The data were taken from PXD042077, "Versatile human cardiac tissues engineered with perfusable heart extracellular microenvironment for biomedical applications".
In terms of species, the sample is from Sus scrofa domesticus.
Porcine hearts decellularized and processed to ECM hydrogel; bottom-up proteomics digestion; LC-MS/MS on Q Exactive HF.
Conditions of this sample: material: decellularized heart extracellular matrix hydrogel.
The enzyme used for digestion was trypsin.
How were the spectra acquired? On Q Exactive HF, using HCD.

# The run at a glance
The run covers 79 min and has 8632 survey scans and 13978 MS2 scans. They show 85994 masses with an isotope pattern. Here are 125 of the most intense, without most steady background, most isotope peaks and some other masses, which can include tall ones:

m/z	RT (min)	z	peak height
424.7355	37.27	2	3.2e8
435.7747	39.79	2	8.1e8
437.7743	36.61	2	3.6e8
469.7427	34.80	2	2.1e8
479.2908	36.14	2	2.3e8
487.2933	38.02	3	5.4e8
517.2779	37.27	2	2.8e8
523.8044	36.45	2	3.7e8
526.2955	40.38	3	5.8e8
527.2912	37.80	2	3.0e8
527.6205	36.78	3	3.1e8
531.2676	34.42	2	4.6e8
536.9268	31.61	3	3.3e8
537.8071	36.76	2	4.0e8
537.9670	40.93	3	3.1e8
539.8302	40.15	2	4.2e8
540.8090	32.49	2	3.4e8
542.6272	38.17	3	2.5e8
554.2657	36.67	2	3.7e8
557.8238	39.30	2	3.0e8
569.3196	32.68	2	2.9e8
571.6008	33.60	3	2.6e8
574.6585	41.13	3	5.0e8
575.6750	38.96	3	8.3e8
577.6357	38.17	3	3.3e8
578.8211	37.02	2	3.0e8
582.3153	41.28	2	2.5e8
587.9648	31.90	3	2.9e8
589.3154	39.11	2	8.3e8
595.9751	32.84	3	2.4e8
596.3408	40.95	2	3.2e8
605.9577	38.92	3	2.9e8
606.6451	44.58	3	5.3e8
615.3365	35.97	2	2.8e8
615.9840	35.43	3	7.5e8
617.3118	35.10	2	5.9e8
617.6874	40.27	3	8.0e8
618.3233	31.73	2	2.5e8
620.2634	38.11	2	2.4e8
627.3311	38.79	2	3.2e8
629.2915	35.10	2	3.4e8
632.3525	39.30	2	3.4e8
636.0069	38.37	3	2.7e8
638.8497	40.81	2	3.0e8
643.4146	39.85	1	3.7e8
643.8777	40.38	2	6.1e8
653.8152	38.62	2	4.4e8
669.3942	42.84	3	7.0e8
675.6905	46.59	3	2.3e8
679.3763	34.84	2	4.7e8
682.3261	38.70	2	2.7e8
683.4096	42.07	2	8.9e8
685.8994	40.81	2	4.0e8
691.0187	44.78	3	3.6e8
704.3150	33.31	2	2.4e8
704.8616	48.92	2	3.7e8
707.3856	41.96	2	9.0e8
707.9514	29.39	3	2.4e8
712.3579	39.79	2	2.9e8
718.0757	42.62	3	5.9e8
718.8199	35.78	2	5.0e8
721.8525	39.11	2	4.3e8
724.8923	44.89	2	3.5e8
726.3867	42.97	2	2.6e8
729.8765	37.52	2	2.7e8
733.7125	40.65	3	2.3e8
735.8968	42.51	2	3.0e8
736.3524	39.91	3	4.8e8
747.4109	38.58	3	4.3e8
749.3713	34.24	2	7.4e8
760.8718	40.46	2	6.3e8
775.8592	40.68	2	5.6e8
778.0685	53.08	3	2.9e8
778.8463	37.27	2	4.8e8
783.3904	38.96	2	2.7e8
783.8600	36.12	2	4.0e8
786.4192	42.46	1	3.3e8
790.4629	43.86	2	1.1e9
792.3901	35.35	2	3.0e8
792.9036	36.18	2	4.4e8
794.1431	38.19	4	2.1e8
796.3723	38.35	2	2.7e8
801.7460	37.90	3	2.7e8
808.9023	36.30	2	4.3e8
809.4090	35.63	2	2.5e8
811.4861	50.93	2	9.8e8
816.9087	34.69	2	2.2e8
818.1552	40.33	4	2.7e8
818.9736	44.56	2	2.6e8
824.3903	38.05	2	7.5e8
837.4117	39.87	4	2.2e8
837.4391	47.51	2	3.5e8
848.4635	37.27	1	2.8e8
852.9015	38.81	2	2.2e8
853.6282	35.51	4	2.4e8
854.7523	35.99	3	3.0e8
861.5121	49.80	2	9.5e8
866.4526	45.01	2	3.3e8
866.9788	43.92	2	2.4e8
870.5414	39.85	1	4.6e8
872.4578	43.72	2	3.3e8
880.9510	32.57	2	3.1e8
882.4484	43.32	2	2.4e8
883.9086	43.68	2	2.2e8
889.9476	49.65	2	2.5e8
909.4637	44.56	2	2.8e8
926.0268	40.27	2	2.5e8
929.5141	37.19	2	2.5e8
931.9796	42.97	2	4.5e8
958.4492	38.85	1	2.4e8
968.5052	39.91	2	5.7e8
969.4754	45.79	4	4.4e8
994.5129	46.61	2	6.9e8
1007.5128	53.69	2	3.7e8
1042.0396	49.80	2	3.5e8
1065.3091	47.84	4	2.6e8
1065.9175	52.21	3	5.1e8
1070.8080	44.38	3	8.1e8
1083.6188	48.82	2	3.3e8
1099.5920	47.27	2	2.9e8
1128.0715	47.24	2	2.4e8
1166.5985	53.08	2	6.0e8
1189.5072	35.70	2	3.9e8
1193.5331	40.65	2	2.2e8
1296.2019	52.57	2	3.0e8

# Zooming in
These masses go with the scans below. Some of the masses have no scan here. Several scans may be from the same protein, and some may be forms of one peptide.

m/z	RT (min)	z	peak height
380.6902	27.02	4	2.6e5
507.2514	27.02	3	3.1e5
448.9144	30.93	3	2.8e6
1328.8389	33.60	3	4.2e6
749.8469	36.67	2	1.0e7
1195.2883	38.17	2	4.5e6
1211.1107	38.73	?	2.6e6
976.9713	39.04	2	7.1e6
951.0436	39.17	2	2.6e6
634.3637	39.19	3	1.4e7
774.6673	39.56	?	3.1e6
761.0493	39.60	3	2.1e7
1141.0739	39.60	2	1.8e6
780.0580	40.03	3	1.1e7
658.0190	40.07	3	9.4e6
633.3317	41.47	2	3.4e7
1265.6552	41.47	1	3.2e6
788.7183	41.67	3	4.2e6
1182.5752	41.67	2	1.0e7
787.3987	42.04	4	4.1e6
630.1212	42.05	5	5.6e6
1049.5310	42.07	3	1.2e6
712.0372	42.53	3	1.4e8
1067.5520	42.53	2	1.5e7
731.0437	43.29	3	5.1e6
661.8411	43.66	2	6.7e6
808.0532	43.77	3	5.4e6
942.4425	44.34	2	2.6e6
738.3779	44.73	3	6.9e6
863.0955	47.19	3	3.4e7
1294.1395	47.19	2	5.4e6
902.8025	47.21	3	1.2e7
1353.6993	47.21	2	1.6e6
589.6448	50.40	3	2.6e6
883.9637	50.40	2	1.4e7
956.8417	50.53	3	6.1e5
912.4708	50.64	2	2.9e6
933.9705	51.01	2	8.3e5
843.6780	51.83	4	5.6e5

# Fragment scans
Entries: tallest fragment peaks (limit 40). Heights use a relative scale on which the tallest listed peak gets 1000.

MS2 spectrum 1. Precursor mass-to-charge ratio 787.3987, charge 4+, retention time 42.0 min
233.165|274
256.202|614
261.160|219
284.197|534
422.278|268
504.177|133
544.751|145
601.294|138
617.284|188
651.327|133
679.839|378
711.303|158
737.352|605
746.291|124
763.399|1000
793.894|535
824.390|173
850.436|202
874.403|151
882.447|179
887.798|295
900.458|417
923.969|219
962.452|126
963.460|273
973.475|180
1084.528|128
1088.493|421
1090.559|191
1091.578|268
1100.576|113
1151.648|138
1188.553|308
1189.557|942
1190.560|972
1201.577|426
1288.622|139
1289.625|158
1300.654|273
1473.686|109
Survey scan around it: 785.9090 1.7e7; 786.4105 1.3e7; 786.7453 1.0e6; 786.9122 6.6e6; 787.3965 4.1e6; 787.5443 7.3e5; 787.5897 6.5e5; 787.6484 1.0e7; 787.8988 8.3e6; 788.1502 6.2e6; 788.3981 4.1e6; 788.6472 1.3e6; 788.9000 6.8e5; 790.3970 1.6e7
Labelled peaks:
422.278 → y3 +FKK
763.399 → y6 +PED
900.458 → y7 +H
1100.576 → y9 +SI
651.327 → y11++ +SN
679.839 → y12++ +G
1473.686 → y13 +D
737.352 → y13++
793.894 → y14++ +L
850.436 → y15++ +L
923.969 → y16++ +F
504.177 → b4
874.403 → b7 +IEK
973.475 → b8 +V
1088.493 → b9 +D
544.751 → b9++
1201.577 → b10 +L
601.294 → b10++
1300.654 → b11 +V
882.447 → y7-H2O
233.165 → int FL-CO
261.160 → int FL
Potential peptides:
1. VDC(cam)EIEKVDLVFLLDGSNSIHPEDFKK (confident, 99%)
Source protein: Collagen type VI alpha 6 chain (COL6A6, A0A8D1BDC1)

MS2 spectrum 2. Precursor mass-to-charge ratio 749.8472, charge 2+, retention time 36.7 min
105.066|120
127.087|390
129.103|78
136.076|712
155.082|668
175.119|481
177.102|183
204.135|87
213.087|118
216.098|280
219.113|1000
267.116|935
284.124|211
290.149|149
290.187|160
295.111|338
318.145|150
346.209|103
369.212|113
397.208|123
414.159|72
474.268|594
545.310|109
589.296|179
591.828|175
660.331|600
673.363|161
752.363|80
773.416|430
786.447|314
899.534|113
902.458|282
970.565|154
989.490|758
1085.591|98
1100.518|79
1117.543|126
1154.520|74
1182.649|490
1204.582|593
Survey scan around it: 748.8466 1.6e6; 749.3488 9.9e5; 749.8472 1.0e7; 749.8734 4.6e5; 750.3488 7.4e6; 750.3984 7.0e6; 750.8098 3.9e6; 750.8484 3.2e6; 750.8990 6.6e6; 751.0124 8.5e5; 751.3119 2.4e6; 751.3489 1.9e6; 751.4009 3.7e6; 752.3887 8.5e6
Labelled peaks:
175.119 → y1 +R
290.149 → y2 +D
474.268 → y4 +AI
589.296 → y5 +D
660.331 → y6 +A
773.416 → y7 +I
902.458 → y8 +E
989.490 → y9 +S
1117.543 → y10 +Q
1204.582 → y11 +S
295.111 → b2 +YM
1100.518 → y10-NH3
267.116 → a2
216.098 → int SQ
136.076 → imm(Y)
Potential peptides:
1. YMSQSEIADAIDR (confident, 99%)
Source protein: Collagen type VI alpha 6 chain (COL6A6, A0A8D1BDC1)

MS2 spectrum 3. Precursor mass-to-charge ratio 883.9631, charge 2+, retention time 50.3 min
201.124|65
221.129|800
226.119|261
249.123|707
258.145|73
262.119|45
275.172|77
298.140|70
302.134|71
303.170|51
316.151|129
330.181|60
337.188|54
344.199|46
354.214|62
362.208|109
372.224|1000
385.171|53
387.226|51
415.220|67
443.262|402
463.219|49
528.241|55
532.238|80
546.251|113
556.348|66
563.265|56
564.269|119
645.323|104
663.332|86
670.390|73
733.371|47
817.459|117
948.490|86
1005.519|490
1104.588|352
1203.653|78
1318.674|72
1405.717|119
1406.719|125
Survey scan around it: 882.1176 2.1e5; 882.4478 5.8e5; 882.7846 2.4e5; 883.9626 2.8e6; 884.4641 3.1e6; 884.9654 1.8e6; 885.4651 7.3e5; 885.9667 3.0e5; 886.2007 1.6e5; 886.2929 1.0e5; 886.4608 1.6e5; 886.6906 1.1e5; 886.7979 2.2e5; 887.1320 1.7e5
Labelled peaks:
275.172 → y2 +QK
372.224 → y3 +P
443.262 → y4 +A
556.348 → y5 +I
670.390 → y6 +N
817.459 → y7 +F
948.490 → y8 +M
1005.519 → y9 +G
1104.588 → y10 +V
1203.653 → y11 +V
1318.674 → y12 +D
1405.717 → y13 +S
249.123 → b2 +TF
362.208 → b3 +L
564.269 → b5 +SD
663.332 → b6 +V
258.145 → y2-NH3
354.214 → y3-H2O
344.199 → b3-H2O
546.251 → b5-H2O
645.323 → b6-H2O
221.129 → a2
201.124 → int LS
226.119 → int PQ
262.119 → int FN
298.140 → int LSD-H2O
302.134 → int SDV
316.151 → int LSD
415.220 → int LSDV
463.219 → int FLSD
1406.719 → y13 isotope
Potential peptides:
1. TFLSDVVGMFNIAPQK (confident, 99%)
Source protein: Collagen type VI alpha 6 chain (COL6A6, A0A8D1BDC1)

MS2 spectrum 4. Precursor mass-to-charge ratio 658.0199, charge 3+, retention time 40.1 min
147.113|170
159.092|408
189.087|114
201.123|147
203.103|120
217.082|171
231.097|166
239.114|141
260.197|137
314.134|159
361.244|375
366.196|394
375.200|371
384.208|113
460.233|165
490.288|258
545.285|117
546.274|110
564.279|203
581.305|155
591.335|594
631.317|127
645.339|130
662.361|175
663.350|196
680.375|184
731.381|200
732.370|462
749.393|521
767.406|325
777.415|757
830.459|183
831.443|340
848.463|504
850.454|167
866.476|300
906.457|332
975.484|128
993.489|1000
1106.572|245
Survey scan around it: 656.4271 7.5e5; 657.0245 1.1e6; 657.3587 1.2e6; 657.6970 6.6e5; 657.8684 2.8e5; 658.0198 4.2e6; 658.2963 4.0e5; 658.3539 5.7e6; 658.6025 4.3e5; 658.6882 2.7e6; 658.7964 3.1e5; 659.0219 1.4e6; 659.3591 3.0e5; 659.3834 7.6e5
Labelled peaks:
147.113 → y1 +K
260.197 → y2 +L
361.244 → y3 +T
490.288 → y4 +E
591.335 → y5 +T
777.415 → y6 +W
906.457 → y7 +E
993.489 → y8 +S
1106.572 → y9 +L
581.305 → b5
680.375 → b6 +V
767.406 → b7 +S
384.208 → b7++
866.476 → b8 +V
975.484 → y8-H2O
564.279 → b5-NH3
662.361 → b6-H2O
663.350 → b6-NH3
749.393 → b7-H2O
375.200 → b7-H2O++
848.463 → b8-H2O
189.087 → int SE-CO
201.123 → int TV
203.103 → int TE-CO
217.082 → int SE
231.097 → int TE
239.114 → int TH
159.092 → imm(W)
Potential peptides:
1. QITHTVSVLSEWTETLK (confident, 99%)
Source protein: Collagen type VI alpha 6 chain (COL6A6, A0A8D1BDC1)

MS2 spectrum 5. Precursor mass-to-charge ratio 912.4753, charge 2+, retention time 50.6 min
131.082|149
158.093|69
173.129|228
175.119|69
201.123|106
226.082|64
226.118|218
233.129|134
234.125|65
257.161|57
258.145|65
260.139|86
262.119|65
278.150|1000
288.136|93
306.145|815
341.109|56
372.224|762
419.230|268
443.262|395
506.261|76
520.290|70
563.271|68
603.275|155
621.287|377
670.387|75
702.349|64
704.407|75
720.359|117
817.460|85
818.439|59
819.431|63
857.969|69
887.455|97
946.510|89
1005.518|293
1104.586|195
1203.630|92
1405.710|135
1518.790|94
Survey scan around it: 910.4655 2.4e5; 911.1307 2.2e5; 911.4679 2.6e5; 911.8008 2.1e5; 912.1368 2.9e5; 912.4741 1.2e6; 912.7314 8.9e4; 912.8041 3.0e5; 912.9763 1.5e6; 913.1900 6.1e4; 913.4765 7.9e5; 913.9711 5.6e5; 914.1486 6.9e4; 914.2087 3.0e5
Relative to scan 3, this peptide measures about 57.02 Da heavier. Shared peaks include scan 3's y3, y4, y6, y7, y9, y10 and y13. Shifted by that mass: that scan's b2 to 306.145, b3 to 419.230, b5 to 621.287, b6 to 720.359.
Labelled peaks:
372.224 → y3 +PQK
443.262 → y4 +A
670.387 → y6 +NI
817.460 → y7 +F
1005.518 → y9 +GM
1104.586 → y10 +V
1405.710 → y13 +SDV
1518.790 → y14 +L
306.145 → b2 +(cam)-TF
419.230 → b3 +L
506.261 → b4 +S
621.287 → b5 +D
720.359 → b6 +V
819.431 → b7 +V
257.161 → y2-H2O
258.145 → y2-NH3
288.136 → b2-H2O
603.275 → b5-H2O
702.349 → b6-H2O
131.082 → a1
278.150 → a2
173.129 → int LS-CO
201.123 → int LS
226.118 → int PQ
234.125 → int FN-CO
262.119 → int FN
Potential peptides:
1. (cam)-TFLSDVVGMFNIAPQK (leaning, 70%)
Source protein: Collagen type VI alpha 6 chain (COL6A6, A0A8D1BDC1), if the peptide is right

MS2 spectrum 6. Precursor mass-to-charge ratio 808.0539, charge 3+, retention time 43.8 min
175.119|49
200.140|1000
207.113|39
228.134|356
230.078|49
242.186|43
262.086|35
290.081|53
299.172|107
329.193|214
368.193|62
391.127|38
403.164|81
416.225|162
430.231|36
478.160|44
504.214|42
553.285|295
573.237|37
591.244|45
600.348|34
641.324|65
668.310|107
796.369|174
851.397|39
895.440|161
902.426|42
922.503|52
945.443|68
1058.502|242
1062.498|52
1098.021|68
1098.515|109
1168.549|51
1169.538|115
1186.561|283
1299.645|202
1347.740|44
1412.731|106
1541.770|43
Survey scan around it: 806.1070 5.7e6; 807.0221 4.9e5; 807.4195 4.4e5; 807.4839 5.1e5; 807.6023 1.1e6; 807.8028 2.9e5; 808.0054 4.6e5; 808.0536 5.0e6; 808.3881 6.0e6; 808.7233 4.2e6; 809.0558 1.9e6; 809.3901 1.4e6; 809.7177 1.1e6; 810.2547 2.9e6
Labelled peaks:
175.119 → y1 +R
329.193 → y3 +PG
416.225 → y4 +S
553.285 → y5 +H
668.310 → y6 +D
796.369 → y7 +Q
895.440 → y8 +V
1058.502 → y9 +Y
1186.561 → y10 +Q
1299.645 → y11 +I
1412.731 → y12 +L
1541.770 → y13 +E
851.397 → y14++ +C(cam)
945.443 → y16++ +ST
1062.498 → y18++ +SF
1098.021 → y19++ +A
228.134 → b2 +(cam)-GL
299.172 → b3 +A
1168.549 → y10-H2O
1169.538 → y10-NH3
641.324 → y11-H2O++
368.193 → b4-H2O
200.140 → a2
262.086 → int TC(cam)
290.081 → int C(cam)E
391.127 → int TC(cam)E
403.164 → int C(cam)EL
478.160 → int STC(cam)E
504.214 → int TC(cam)EL
1098.515 → y19++ isotope
Potential peptides:
1. (cam)-GLASFSTC(cam)ELIQYVQDHSPGR (leaning, 70%)
Source protein: Collagen type VI alpha 6 chain (COL6A6, A0A8D1BDC1), if the peptide is right

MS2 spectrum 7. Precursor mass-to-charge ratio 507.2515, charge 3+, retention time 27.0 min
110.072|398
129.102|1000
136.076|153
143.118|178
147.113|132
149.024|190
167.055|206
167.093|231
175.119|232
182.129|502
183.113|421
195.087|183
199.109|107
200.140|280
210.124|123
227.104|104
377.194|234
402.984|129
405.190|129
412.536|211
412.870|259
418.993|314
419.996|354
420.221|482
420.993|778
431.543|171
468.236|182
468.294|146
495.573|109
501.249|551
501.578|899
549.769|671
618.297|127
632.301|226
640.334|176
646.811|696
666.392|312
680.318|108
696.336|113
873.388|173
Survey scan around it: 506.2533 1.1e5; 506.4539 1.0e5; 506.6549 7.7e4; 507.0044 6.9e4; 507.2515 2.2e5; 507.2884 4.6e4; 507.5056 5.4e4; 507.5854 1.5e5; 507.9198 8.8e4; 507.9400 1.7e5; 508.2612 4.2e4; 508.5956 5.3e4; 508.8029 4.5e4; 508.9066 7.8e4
Labelled peaks:
175.119 → y1 +R
420.221 → y4 +TGS
632.301 → y6 +PD
468.236 → y8++ +FR
549.769 → y9++ +Y
618.297 → y10++ +H
412.536 → y10+++
646.811 → y11++ +G
431.543 → y11+++
696.336 → y12++ +V
210.124 → b2-H2O
405.190 → b4-NH3
200.140 → a2
501.249 → prec-H2O+++
501.578 → prec-NH3+++
167.093 → int GH-CO
195.087 → int GH
110.072 → imm(H)
136.076 → imm(Y)
412.870 → y10+++ isotope
Potential peptides:
1. QVGHYFRPDTGSR (confident, 99%)
Source protein: Collagen type VI alpha 6 chain (COL6A6, A0A8D1BDC1)

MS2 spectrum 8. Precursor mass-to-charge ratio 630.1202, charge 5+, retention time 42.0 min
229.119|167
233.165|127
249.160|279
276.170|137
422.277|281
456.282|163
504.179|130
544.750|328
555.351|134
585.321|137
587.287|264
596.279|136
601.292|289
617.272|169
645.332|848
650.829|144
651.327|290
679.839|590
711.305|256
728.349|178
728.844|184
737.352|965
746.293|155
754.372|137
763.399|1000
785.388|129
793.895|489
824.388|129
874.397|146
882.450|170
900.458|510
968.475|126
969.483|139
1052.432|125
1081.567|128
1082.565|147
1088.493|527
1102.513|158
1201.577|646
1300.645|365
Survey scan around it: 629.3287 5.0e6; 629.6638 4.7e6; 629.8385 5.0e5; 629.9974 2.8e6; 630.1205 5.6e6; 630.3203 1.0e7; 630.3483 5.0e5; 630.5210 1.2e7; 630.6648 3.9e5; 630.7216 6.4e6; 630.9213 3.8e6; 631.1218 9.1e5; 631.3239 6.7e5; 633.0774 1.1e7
Same neutral mass as scan 1, at another charge and at about the same time. Recurring here: that scan's b11, y3, y6, y7, y11++, y12++, y13++ and y14++.
Labelled peaks:
422.277 → y3 +FKK
763.399 → y6 +PED
900.458 → y7 +H
651.327 → y11++
679.839 → y12++ +G
737.352 → y13++ +D
793.895 → y14++ +L
504.179 → b4
874.397 → b7 +IEK
1088.493 → b9 +VD
544.750 → b9++
1201.577 → b10 +L
601.292 → b10++
1300.645 → b11 +V
650.829 → b11++
882.450 → y7-H2O
1082.565 → y9-H2O
728.349 → y13-H2O++
728.844 → y13-NH3++
785.388 → y14-NH3++
229.119 → int DL
276.170 → int FK
456.282 → int KVDL
Potential peptides:
1. VDC(cam)EIEKVDLVFLLDGSNSIHPEDFKK (confident, 99%)
Source protein: Collagen type VI alpha 6 chain (COL6A6, A0A8D1BDC1)

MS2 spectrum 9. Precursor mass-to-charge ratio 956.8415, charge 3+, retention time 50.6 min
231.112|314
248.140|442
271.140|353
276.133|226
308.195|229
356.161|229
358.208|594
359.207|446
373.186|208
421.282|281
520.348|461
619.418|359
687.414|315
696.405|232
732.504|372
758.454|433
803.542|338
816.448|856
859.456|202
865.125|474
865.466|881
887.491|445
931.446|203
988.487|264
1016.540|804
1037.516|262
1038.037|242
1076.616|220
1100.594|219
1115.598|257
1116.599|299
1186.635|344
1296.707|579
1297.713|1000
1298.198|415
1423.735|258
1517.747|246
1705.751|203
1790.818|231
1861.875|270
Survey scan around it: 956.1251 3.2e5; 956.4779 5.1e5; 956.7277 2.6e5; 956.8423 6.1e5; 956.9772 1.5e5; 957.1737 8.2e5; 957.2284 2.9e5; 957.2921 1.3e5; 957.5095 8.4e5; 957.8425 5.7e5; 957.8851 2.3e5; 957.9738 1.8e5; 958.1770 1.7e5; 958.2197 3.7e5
Labelled peaks:
687.414 → y6
758.454 → y7 +A
887.491 → y8 +E
1016.540 → y9 +E
1115.598 → y10 +V
1186.635 → y11 +A
1517.747 → y14 +SED
1790.818 → y17 +SAD
1861.875 → y18 +A
931.446 → y18++
1037.516 → y20++ +VL
865.125 → y25+++
276.133 → b2 +QF
373.186 → b3 +P
696.405 → b6 +PIL
356.161 → b3-NH3
248.140 → a2
308.195 → int PPI
421.282 → int PPIL
520.348 → int PPILV
619.418 → int PPILVV
865.466 → y25+++ isotope
1116.599 → y10 isotope
Potential peptides:
1. QFPPILVVLASADSEDAVEEAAEALRK (confident, 98%)
Source protein: Collagen type VI alpha 6 chain (COL6A6, A0A8D1BDC1)

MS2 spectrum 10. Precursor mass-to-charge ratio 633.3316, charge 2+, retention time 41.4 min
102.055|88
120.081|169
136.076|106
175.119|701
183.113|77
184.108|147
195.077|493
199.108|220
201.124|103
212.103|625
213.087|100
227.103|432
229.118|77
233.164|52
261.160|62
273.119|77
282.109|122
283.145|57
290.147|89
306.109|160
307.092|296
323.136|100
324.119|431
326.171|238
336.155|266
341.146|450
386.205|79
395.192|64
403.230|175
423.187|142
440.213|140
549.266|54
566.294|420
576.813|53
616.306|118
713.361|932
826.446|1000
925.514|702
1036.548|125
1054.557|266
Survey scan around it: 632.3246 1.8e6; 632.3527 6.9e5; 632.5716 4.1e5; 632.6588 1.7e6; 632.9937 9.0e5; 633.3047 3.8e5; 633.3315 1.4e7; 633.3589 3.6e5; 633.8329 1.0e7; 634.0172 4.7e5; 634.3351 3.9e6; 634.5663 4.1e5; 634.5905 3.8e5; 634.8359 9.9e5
Labelled peaks:
175.119 → y1 +R
290.147 → y2 +D
403.230 → y3 +L
566.294 → y4 +Y
713.361 → y5 +F
826.446 → y6 +L
925.514 → y7 +V
1054.557 → y8 +E
212.103 → b2 +NP
341.146 → b3 +E
440.213 → b4 +V
273.119 → y2-NH3
386.205 → y3-NH3
549.266 → y4-NH3
1036.548 → y8-H2O
195.077 → b2-NH3
323.136 → b3-H2O
324.119 → b3-NH3
423.187 → b4-NH3
184.108 → a2
199.108 → int PE-CO
201.124 → int EV-CO
227.103 → int PE
229.118 → int EV
233.164 → int LF-CO
261.160 → int LF
326.171 → int PEV
102.055 → imm(E)
120.081 → imm(F)
136.076 → imm(Y)
Potential peptides:
1. NPEVLFYLDR (confident, 99%)
Source protein: Collagen type VI alpha 6 chain (COL6A6, A0A8D1BDC1)

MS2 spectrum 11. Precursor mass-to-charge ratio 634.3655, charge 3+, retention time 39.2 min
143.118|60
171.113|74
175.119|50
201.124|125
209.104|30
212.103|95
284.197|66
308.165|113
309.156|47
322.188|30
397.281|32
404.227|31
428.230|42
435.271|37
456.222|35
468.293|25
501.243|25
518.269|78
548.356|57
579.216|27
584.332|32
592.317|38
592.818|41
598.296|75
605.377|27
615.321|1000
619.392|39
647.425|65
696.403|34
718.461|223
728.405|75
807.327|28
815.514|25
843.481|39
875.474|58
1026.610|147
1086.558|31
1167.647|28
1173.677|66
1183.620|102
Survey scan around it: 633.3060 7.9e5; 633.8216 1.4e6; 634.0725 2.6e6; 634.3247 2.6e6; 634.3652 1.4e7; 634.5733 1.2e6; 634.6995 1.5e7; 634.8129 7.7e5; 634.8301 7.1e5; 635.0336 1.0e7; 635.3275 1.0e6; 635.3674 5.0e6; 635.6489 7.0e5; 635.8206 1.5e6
Labelled peaks:
175.119 → y1 +R
404.227 → y3 +TQ
518.269 → y4 +N
615.321 → y5 +P
308.165 → y5++
728.405 → y6 +L
875.474 → y7 +F
1183.620 → y10 +PPN
592.317 → y10++
171.113 → b2 +VA
284.197 → b3 +L
397.281 → b4 +L
647.425 → b6 +IH
718.461 → b7 +A
815.514 → b8 +P
1026.610 → b10 +PN
1173.677 → b11 +F
501.243 → y4-NH3
598.296 → y5-NH3
143.118 → a2
209.104 → int HA
212.103 → int PN
309.156 → int PPN
322.188 → int IHA
435.271 → int LIHA
456.222 → int PPNF
592.818 → y10++ isotope
Potential peptides:
1. VALLIHAPPNFLPNTQR (confident, 99%)
Source protein: Collagen type VI alpha 6 chain (COL6A6, A0A8D1BDC1)

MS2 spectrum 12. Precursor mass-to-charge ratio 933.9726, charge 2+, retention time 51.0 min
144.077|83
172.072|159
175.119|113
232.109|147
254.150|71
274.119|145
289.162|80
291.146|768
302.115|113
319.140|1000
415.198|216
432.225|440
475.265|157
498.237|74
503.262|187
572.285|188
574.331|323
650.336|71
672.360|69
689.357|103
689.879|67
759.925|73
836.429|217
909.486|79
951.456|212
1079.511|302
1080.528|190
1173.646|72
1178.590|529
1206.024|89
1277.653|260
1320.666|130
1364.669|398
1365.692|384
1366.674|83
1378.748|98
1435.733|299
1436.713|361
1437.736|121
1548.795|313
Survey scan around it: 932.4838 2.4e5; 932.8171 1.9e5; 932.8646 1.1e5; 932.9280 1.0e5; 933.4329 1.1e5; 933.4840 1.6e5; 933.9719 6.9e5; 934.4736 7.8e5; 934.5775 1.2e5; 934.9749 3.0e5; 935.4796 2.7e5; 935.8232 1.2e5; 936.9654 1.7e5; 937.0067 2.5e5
Labelled peaks:
175.119 → y1 +R
289.162 → y2 +N
475.265 → y4 +SV
574.331 → y5 +V
836.429 → y7 +FD
951.456 → y8 +D
1079.511 → y9 +Q
1277.653 → y11 +VV
1364.669 → y12 +S
1435.733 → y13 +A
1548.795 → y14 +L
172.072 → b1 +(cam)-N
319.140 → b2 +F
432.225 → b3 +L
503.262 → b4 +A
689.357 → b6 +SV
1178.590 → b10
302.115 → b2-NH3
415.198 → b3-NH3
572.285 → b5-H2O
144.077 → a1
291.146 → a2
Potential peptides:
1. (cam)-NFLASVVQDFDVSVNR (fairly confident, 85%)
Source protein: Collagen type VI alpha 6 chain (COL6A6, A0A8D1BDC1)

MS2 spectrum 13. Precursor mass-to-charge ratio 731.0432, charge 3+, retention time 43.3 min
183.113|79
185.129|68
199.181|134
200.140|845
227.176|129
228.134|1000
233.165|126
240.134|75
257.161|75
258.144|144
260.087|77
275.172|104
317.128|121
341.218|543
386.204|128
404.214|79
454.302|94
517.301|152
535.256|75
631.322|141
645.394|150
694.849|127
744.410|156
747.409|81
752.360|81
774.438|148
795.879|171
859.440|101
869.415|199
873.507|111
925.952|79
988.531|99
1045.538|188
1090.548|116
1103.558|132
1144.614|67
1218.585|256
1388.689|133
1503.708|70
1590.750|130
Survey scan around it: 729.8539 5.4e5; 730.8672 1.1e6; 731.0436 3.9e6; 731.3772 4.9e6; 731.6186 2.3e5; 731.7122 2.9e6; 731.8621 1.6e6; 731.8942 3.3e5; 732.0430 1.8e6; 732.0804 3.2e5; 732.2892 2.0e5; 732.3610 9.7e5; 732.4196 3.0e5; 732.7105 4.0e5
Labelled peaks:
275.172 → y2 +QK
404.214 → y3 +E
517.301 → y4 +L
645.394 → y5 +K
774.438 → y6 +E
873.507 → y7 +V
988.531 → y8 +D
1103.558 → y9 +D
1218.585 → y10 +D
1388.689 → y12 +GL
694.849 → y12++
1503.708 → y13 +D
752.360 → y13++
1590.750 → y14 +S
795.879 → y14++
869.415 → y15++ +F
925.952 → y16++ +L
228.134 → b2 +(cam)-VA
341.218 → b3 +L
454.302 → b4 +L
257.161 → y2-H2O
258.144 → y2-NH3
386.204 → y3-H2O
200.140 → a2
185.129 → int AL
199.181 → int LL-CO
227.176 → int LL
260.087 → int SDG
Potential peptides:
1. (cam)-VALLFSDGLDDDVEKLEQK (leaning, 70%)
Source protein: Collagen type VI alpha 6 chain (COL6A6, A0A8D1BDC1), if the peptide is right

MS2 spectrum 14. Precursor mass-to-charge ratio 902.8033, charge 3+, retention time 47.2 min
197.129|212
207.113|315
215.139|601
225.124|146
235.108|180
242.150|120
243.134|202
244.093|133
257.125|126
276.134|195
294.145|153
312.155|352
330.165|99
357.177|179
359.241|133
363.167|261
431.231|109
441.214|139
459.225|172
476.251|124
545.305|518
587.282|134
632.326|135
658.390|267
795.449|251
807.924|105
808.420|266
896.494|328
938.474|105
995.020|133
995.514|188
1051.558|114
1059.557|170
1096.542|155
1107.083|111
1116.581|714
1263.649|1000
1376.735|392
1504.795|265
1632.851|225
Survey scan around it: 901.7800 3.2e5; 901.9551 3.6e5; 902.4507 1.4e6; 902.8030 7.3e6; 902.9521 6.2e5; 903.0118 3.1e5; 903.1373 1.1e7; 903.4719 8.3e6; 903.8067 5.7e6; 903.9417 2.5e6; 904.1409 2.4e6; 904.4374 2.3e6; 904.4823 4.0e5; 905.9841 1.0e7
Labelled peaks:
359.241 → y3 +ALR
545.305 → y5 +GE
658.390 → y6 +I
795.449 → y7 +H
896.494 → y8 +T
1059.557 → y9 +Y
1116.581 → y10 +G
1263.649 → y11 +F
632.326 → y11++
1376.735 → y12 +I
1504.795 → y13 +Q
1632.851 → y14 +Q
995.020 → y17++ +ENI
1051.558 → y18++ +I
243.134 → b2 +EI
330.165 → b3 +S
807.924 → y14-H2O++
808.420 → y14-NH3++
1107.083 → y19-NH3++
225.124 → b2-H2O
312.155 → b3-H2O
459.225 → b4-H2O
587.282 → b5-H2O
215.139 → a2
207.113 → int SF-CO
235.108 → int SF
242.150 → int QI
244.093 → int EN
257.125 → int QQ
276.134 → int FQ
357.177 → int IEN
363.167 → int SFQ
476.251 → int ISFQ
995.514 → y17++ isotope
Potential peptides:
1. EISFQIENIQQIFGYTHIGEALR (confident, 99%)
Source protein: Collagen type VI alpha 6 chain (COL6A6, A0A8D1BDC1)

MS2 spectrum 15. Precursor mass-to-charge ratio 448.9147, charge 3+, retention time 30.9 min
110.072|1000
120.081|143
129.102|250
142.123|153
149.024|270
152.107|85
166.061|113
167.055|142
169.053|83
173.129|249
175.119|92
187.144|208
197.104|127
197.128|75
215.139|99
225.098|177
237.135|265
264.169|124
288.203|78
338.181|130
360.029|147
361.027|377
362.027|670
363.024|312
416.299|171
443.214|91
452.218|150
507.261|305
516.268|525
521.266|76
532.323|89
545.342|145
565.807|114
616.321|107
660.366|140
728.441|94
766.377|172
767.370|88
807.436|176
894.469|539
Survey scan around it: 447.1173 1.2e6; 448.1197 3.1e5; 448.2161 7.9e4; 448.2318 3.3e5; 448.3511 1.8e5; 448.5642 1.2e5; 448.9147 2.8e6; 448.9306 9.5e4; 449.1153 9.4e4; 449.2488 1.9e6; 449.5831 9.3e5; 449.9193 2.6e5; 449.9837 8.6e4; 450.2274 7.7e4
Labelled peaks:
416.299 → y3 +LRK
545.342 → y4 +E
660.366 → y5 +D
807.436 → y6 +F
894.469 → y7 +S
516.268 → y8++ +H
565.807 → y9++ +V
616.321 → y10++ +T
215.139 → b2 +LT
129.102 → y1-H2O
264.169 → y4-H2O++
507.261 → y8-H2O++
197.128 → b2-H2O
187.144 → a2
197.104 → int HS-CO
225.098 → int HS
237.135 → int VH
338.181 → int TVH
110.072 → imm(H)
120.081 → imm(F)
Potential peptides:
1. LTVHSFDELRK (confident, 99%)
Source protein: Collagen type VI alpha 6 chain (COL6A6, A0A8D1BDC1)

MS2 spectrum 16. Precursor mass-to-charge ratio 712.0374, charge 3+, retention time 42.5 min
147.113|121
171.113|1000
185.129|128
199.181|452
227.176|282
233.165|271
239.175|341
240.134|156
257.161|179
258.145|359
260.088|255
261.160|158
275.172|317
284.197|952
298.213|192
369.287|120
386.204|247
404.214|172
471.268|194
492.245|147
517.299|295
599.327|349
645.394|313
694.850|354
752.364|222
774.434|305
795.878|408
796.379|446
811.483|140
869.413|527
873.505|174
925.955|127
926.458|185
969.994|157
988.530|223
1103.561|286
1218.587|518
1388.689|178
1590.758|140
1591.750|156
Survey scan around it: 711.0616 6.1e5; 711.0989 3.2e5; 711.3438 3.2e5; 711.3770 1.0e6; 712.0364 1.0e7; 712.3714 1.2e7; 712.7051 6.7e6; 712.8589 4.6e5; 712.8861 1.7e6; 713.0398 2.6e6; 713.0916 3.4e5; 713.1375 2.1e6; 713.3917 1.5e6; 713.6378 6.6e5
Labelled peaks:
147.113 → y1 +K
275.172 → y2 +Q
404.214 → y3 +E
517.299 → y4 +L
645.394 → y5 +K
774.434 → y6 +E
873.505 → y7 +V
988.530 → y8 +D
1103.561 → y9 +D
1218.587 → y10 +D
1388.689 → y12 +GL
694.850 → y12++
752.364 → y13++ +D
1590.758 → y14 +S
795.878 → y14++
869.413 → y15++ +F
925.955 → y16++ +L
171.113 → b2 +VA
284.197 → b3 +L
257.161 → y2-H2O
258.145 → y2-NH3
386.204 → y3-H2O
185.129 → int AL
199.181 → int LL-CO
227.176 → int LL
233.165 → int LF-CO
260.088 → int SDG
261.160 → int LF
298.213 → int ALL
796.379 → y14++ isotope
926.458 → y16++ isotope
1591.750 → y14 isotope
Potential peptides:
1. VALLFSDGLDDDVEKLEQK (confident, 99%)
Source protein: Collagen type VI alpha 6 chain (COL6A6, A0A8D1BDC1)

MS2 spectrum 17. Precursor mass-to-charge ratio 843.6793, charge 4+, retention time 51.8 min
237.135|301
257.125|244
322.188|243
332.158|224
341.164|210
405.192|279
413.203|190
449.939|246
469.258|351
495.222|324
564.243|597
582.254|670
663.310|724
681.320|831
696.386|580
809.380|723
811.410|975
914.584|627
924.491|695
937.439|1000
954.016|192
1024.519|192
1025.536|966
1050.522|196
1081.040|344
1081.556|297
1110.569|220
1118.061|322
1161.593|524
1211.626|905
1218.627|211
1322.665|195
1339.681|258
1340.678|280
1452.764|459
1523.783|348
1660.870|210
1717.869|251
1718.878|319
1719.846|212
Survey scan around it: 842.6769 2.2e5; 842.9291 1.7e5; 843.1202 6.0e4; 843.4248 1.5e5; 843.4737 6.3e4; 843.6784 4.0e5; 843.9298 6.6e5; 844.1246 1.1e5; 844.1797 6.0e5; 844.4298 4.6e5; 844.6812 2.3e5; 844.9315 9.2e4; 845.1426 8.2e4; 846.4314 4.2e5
Labelled peaks:
322.188 → y2 +FR
469.258 → y3 +F
696.386 → y5 +NI
811.410 → y6 +D
924.491 → y7 +L
1025.536 → y8 +T
1211.626 → y9 +W
1339.681 → y10 +Q
1452.764 → y11 +L
1523.783 → y12 +A
1660.870 → y13 +H
1717.869 → y14 +G
1118.061 → y19++
1161.593 → y20++ +S
237.135 → b2 +HV
495.222 → b4 +EE
582.254 → b5 +S
681.320 → b6 +V
341.164 → b6++
809.380 → b7 +Q
405.192 → b7++
937.439 → b8 +Q
1050.522 → b9 +L
1081.040 → b20++
1322.665 → y10-NH3
564.243 → b5-H2O
663.310 → b6-H2O
332.158 → b6-H2O++
257.125 → int QQ
1340.678 → y10 isotope
1718.878 → y14 isotope
Potential peptides:
1. HVEESVQQLSGEAFIGHALQWTLDNIFFR (confident, 99%)
Source protein: Collagen type VI alpha 6 chain (COL6A6, A0A8D1BDC1)

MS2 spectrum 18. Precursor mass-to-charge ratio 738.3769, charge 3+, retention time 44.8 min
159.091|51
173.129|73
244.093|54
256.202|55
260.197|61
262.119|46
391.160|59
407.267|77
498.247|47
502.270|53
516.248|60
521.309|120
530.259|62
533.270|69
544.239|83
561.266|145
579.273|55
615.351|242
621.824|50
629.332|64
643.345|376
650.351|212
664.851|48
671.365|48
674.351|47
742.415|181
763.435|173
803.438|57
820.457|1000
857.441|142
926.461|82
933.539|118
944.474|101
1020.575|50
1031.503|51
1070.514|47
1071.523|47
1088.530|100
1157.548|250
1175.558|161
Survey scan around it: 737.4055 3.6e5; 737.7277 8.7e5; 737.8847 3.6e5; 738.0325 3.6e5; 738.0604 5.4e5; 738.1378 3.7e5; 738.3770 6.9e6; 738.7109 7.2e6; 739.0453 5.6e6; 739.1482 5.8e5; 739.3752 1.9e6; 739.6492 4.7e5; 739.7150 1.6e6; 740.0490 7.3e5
Labelled peaks:
260.197 → y2 +IK
407.267 → y3 +F
521.309 → y4 +N
650.351 → y5 +E
763.435 → y6 +L
820.457 → y7 +G
933.539 → y8 +I
1020.575 → y9 +S
244.093 → b2 +(cam)-AD
262.119 → int NF
391.160 → int ENF
Potential peptides:
1. (cam)-ADIMFLVDSSGSIGLENFIK (leaning, 70%)
Source protein: Collagen type VI alpha 6 chain (COL6A6, A0A8D1BDC1), if the peptide is right

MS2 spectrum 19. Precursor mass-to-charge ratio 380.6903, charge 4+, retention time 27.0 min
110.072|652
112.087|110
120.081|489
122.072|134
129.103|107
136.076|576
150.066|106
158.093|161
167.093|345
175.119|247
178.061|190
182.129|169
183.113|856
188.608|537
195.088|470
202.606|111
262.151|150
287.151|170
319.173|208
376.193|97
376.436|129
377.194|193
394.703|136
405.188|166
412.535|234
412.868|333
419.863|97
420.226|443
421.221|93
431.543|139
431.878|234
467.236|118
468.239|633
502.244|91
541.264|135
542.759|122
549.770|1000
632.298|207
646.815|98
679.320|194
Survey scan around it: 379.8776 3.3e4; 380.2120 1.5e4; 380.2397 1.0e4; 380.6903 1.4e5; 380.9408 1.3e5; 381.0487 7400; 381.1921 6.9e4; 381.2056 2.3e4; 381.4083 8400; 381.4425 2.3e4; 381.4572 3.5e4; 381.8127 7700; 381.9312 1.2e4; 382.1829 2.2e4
The same neutral mass as scan 7, at another charge and at about the same time. The peaks in common include that scan's y1, y6, y8++, y9++, y10+++, y11++ and y11+++.
Labelled peaks:
175.119 → y1 +R
262.151 → y2 +S
319.173 → y3 +G
632.298 → y6 +PDT
394.703 → y7++ +R
468.239 → y8++ +F
549.770 → y9++ +Y
412.535 → y10+++ +H
646.815 → y11++ +G
431.543 → y11+++
158.093 → y1-NH3
405.188 → b4-NH3
202.606 → b4-H2O++
376.436 → prec-NH3++++
167.093 → int GH-CO
195.088 → int GH
110.072 → imm(H)
112.087 → imm(R-NH3)
120.081 → imm(F)
136.076 → imm(Y)
412.868 → y10+++ isotope
Potential peptides:
1. QVGHYFRPDTGSR (confident, 99%)
Source protein: Collagen type VI alpha 6 chain (COL6A6, A0A8D1BDC1)

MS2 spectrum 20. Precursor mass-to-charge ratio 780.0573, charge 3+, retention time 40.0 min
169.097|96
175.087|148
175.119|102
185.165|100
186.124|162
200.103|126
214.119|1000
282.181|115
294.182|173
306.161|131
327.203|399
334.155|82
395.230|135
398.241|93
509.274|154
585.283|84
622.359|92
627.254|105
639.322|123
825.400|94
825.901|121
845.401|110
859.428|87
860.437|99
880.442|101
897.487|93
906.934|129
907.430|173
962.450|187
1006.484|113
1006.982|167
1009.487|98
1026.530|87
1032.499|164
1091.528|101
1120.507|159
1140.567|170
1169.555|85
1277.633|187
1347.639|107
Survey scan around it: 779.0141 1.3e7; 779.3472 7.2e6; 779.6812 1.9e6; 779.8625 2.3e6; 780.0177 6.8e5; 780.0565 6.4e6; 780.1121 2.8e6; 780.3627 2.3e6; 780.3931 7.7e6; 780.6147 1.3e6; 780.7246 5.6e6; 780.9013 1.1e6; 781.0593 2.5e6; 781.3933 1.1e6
Labelled peaks:
294.182 → y2 +FK
395.230 → y3 +T
509.274 → y4 +N
622.359 → y5 +L
897.487 → y7 +FQ
1026.530 → y8 +E
1140.567 → y9 +N
1277.633 → y10 +H
639.322 → y10++
825.400 → y14++
906.934 → y15++ +Y
1006.484 → y17++ +AQ
1091.528 → y19++ +GL
214.119 → b2 +(cam)-VG
327.203 → b3 +L
398.241 → b4 +A
962.450 → y16-NH3++
186.124 → a2
200.103 → int AQ
825.901 → y14++ isotope
907.430 → y15++ isotope
1006.982 → y17++ isotope
Potential peptides:
1. (cam)-VGLAQYSDGLHNEFQLNTFK (fairly confident, 90%)
Source protein: Collagen type VI alpha 6 chain (COL6A6, A0A8D1BDC1)

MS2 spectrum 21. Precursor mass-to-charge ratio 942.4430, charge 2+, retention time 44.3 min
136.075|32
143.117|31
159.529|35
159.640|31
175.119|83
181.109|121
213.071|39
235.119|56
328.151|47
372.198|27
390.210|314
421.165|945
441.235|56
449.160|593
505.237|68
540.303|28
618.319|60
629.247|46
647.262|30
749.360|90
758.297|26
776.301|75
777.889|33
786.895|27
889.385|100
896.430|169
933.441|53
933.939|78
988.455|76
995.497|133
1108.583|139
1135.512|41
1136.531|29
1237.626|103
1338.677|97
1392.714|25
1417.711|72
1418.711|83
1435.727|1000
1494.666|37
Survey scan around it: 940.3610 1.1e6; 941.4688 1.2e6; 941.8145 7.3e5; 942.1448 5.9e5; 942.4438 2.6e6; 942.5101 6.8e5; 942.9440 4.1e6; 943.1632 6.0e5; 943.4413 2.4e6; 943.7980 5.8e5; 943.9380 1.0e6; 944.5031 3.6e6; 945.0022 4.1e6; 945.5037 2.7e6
Labelled peaks:
175.119 → y1 +R
390.210 → y3 +QS
505.237 → y4 +D
618.319 → y5 +L
749.360 → y6 +M
896.430 → y7 +F
995.497 → y8 +V
1108.583 → y9 +L
1237.626 → y10 +E
1338.677 → y11 +T
1435.727 → y12 +P
786.895 → y13++ +H
449.160 → b4
647.262 → b6 +PT
776.301 → b7 +E
889.385 → b8 +L
988.455 → b9 +V
1494.666 → b13
372.198 → y3-H2O
1417.711 → y12-H2O
1418.711 → y12-NH3
777.889 → y13-H2O++
629.247 → b6-H2O
758.297 → b7-H2O
213.071 → a2
421.165 → a4
933.441 → prec-H2O++
235.119 → int HP
328.151 → int PTE
441.235 → int PTEL
540.303 → int PTELV
933.939 → prec-H2O++ isotope
Potential peptides:
1. C(pyrocam)PAHPTELVFMLDQSR (leaning, 70%)
Source protein: Collagen type VI alpha 6 chain (COL6A6, A0A8D1BDC1), if the peptide is right

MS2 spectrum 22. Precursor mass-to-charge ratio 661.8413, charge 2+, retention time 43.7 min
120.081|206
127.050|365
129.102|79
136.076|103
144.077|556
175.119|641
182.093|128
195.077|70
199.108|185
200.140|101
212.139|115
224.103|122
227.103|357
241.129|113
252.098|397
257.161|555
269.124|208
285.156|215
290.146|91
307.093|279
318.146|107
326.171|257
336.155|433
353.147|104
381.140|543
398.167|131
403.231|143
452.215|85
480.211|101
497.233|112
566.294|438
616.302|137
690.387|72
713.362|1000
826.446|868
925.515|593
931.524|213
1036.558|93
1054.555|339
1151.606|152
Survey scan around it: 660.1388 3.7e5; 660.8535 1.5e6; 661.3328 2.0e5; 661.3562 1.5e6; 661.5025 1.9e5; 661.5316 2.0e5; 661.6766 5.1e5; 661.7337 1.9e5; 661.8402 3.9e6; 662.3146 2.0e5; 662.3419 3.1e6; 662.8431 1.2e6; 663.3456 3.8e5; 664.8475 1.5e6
Labelled peaks:
175.119 → y1 +R
290.146 → y2 +D
403.231 → y3 +L
566.294 → y4 +Y
713.362 → y5 +F
826.446 → y6 +L
925.515 → y7 +V
1054.555 → y8 +E
1151.606 → y9 +P
269.124 → b2 +(cam)-NP
398.167 → b3 +E
497.233 → b4 +V
252.098 → b2-NH3
381.140 → b3-NH3
480.211 → b4-NH3
144.077 → a1
241.129 → a2
199.108 → int PE-CO
227.103 → int PE
326.171 → int PEV
120.081 → imm(F)
136.076 → imm(Y)
Potential peptides:
1. (cam)-NPEVLFYLDR (tentative, 45%)
Source protein: Collagen type VI alpha 6 chain (COL6A6, A0A8D1BDC1), if the peptide is right

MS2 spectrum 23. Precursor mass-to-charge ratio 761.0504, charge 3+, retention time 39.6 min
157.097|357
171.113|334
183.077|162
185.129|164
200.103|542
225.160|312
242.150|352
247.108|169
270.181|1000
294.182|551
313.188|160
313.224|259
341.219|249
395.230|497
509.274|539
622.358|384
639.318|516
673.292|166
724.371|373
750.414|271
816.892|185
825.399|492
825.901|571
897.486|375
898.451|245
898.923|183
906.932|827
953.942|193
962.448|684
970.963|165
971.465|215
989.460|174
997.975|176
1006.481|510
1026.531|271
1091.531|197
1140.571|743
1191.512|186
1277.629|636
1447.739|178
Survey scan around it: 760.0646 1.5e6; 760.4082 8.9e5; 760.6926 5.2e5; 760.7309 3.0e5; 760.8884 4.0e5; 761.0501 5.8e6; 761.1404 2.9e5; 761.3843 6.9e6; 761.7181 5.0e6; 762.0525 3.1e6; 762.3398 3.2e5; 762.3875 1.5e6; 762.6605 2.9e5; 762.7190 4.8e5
Compared with scan 20, this peptide measures about 57.02 Da lighter. Recurring here: that scan's y8, y9, y10, y10++, y14++, y15++, y17++ and y19++. Moved by the same mass: scan 20's b2 to 157.097, b3 to 270.181, b4 to 341.219.
Labelled peaks:
294.182 → y2 +FK
395.230 → y3 +T
509.274 → y4 +N
622.358 → y5 +L
750.414 → y6 +Q
897.486 → y7 +F
1026.531 → y8 +E
1140.571 → y9 +N
1277.629 → y10 +H
639.318 → y10++
1447.739 → y12 +GL
724.371 → y12++
825.399 → y14++ +SD
906.932 → y15++ +Y
970.963 → y16++ +Q
1006.481 → y17++ +A
1091.531 → y19++ +GL
157.097 → b2 +VG
270.181 → b3 +L
341.219 → b4 +A
816.892 → y14-NH3++
962.448 → y16-NH3++
997.975 → y17-NH3++
313.224 → a4
171.113 → int GL
185.129 → int LA
200.103 → int AQ
242.150 → int QL
313.188 → int LAQ
825.901 → y14++ isotope
971.465 → y16++ isotope
Potential peptides:
1. VGLAQYSDGLHNEFQLNTFK (confident, 99%)
Source protein: Collagen type VI alpha 6 chain (COL6A6, A0A8D1BDC1)

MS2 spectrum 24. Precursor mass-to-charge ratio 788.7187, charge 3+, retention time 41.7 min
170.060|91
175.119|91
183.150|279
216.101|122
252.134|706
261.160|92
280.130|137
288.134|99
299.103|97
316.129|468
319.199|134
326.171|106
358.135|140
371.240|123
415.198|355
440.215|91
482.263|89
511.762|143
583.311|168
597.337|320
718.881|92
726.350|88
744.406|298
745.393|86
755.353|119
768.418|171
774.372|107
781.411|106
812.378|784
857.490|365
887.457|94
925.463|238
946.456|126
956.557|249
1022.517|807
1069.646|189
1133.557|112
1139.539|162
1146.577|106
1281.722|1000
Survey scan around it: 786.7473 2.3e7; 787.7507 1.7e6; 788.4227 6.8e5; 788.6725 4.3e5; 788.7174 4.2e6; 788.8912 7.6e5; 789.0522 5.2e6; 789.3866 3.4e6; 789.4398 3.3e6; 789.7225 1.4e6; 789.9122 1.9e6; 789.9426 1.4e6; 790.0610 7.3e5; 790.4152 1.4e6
Labelled peaks:
319.199 → y3 +TAK
482.263 → y4 +Y
583.311 → y5 +T
755.353 → y7 +GD
812.378 → y8 +G
925.463 → y9 +I
1022.517 → y10 +P
511.762 → y10++
316.129 → b2 +WE
415.198 → b3 +V
1133.557 → y11-NH3
726.350 → b6-H2O
288.134 → a2
358.135 → int QND
440.215 → int PIGGD
Potential peptides:
1. WEVISELQNDQPIGGDTYTAK (fairly confident, 90%)
Source protein: Collagen type VI alpha 6 chain (COL6A6, A0A8D1BDC1)

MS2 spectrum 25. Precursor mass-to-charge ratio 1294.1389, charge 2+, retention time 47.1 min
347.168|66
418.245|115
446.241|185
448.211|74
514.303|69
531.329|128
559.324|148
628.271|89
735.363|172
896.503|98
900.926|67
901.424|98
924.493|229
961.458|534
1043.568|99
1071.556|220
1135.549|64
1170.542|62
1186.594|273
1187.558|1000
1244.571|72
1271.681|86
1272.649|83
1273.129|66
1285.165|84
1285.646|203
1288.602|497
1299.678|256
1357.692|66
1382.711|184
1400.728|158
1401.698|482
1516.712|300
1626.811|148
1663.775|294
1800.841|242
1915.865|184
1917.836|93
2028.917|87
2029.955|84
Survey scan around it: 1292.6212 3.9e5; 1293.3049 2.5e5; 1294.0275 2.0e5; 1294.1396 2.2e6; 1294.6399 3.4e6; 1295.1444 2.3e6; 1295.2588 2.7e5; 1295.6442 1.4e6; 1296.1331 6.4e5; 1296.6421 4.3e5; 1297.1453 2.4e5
Labelled peaks:
347.168 → y3 +GDR
448.211 → y4 +T
735.363 → y7 +TSV
961.458 → y9 +PE
1187.558 → y11 +PE
1288.602 → y12 +T
1401.698 → y13 +I
1516.712 → y14 +D
1663.775 → y15 +F
1800.841 → y16 +H
900.926 → y16++
1915.865 → y17 +D
2028.917 → y18 +L
1135.549 → y21++ +GAL
446.241 → b5
559.324 → b6 +L
924.493 → b9 +LDH
1071.556 → b10 +F
1186.594 → b11 +D
1299.678 → b12 +I
1400.728 → b13 +T
1626.811 → b15 +PE
1170.542 → y11-NH3
1382.711 → b13-H2O
418.245 → a5
531.329 → a6
896.503 → a9
1043.568 → a10
1271.681 → a12
1285.646 → prec-NH3++
901.424 → y16++ isotope
Potential peptides:
1. GFLGALLDHFDITPEPETSVTGDR (confident, 99%)
Source protein: Collagen type VI alpha 6 chain (COL6A6, A0A8D1BDC1)

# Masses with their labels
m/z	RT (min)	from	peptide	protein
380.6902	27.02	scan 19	QVGHYFRPDTGSR	COL6A6
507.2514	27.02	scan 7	QVGHYFRPDTGSR	COL6A6
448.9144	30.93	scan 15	LTVHSFDELRK	COL6A6
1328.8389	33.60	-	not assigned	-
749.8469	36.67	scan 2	YMSQSEIADAIDR	COL6A6
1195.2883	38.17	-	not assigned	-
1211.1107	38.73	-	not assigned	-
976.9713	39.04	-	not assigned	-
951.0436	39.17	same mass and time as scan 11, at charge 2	VALLIHAPPNFLPNTQR	COL6A6
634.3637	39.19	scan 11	VALLIHAPPNFLPNTQR	COL6A6
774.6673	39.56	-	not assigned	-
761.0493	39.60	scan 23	VGLAQYSDGLHNEFQLNTFK	COL6A6
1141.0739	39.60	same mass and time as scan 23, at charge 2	VGLAQYSDGLHNEFQLNTFK	COL6A6
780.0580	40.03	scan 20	(cam)-VGLAQYSDGLHNEFQLNTFK	COL6A6
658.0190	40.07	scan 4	QITHTVSVLSEWTETLK	COL6A6
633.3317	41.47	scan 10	NPEVLFYLDR	COL6A6
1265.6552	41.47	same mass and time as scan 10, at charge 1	NPEVLFYLDR	COL6A6
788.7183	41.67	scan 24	WEVISELQNDQPIGGDTYTAK	COL6A6
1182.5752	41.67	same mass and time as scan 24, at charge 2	WEVISELQNDQPIGGDTYTAK	COL6A6
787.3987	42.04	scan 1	VDC(cam)EIEKVDLVFLLDGSNSIHPEDFKK	COL6A6
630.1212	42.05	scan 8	VDC(cam)EIEKVDLVFLLDGSNSIHPEDFKK	COL6A6
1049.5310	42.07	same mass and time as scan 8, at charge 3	VDC(cam)EIEKVDLVFLLDGSNSIHPEDFKK	COL6A6
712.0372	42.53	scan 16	VALLFSDGLDDDVEKLEQK	COL6A6
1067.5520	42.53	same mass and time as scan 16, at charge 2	VALLFSDGLDDDVEKLEQK	COL6A6
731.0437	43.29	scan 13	(cam)-VALLFSDGLDDDVEKLEQK (uncertain)	COL6A6, if the peptide is right
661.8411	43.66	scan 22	(cam)-NPEVLFYLDR (only a guess)	COL6A6, if the peptide is right
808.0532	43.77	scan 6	(cam)-GLASFSTC(cam)ELIQYVQDHSPGR (uncertain)	COL6A6, if the peptide is right
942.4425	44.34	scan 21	C(pyrocam)PAHPTELVFMLDQSR (uncertain)	COL6A6, if the peptide is right
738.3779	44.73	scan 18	(cam)-ADIMFLVDSSGSIGLENFIK (uncertain)	COL6A6, if the peptide is right
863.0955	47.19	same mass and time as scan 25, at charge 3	GFLGALLDHFDITPEPETSVTGDR	COL6A6
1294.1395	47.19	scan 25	GFLGALLDHFDITPEPETSVTGDR	COL6A6
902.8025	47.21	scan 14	EISFQIENIQQIFGYTHIGEALR	COL6A6
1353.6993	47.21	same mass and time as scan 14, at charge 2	EISFQIENIQQIFGYTHIGEALR	COL6A6
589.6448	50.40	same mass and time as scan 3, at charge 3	TFLSDVVGMFNIAPQK	COL6A6
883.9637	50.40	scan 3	TFLSDVVGMFNIAPQK	COL6A6
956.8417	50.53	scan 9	QFPPILVVLASADSEDAVEEAAEALRK	COL6A6
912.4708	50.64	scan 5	(cam)-TFLSDVVGMFNIAPQK (uncertain)	COL6A6, if the peptide is right
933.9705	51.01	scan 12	(cam)-NFLASVVQDFDVSVNR	COL6A6
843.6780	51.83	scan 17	HVEESVQQLSGEAFIGHALQWTLDNIFFR	COL6A6

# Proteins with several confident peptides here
- Scans 1, 2, 3, 4, 7, 8, 9, 10, 11, 12, 14, 15, 16, 17, 19, 20, 23, 24 and 25: 16 peptides of Collagen type VI alpha 6 chain (COL6A6, A0A8D1BDC1). These scans cover residues 67-86, 128-154, 408-424, 455-470, 677-689, 854-863, 868-888, 990-1016, 1019-1034, 1060-1095, 1154-1164, 1296-1314, 1984-2024 and 2045-2073 of its 2268 residues. Scans 5, 6, 13, 18, 21 and 22 may belong here too.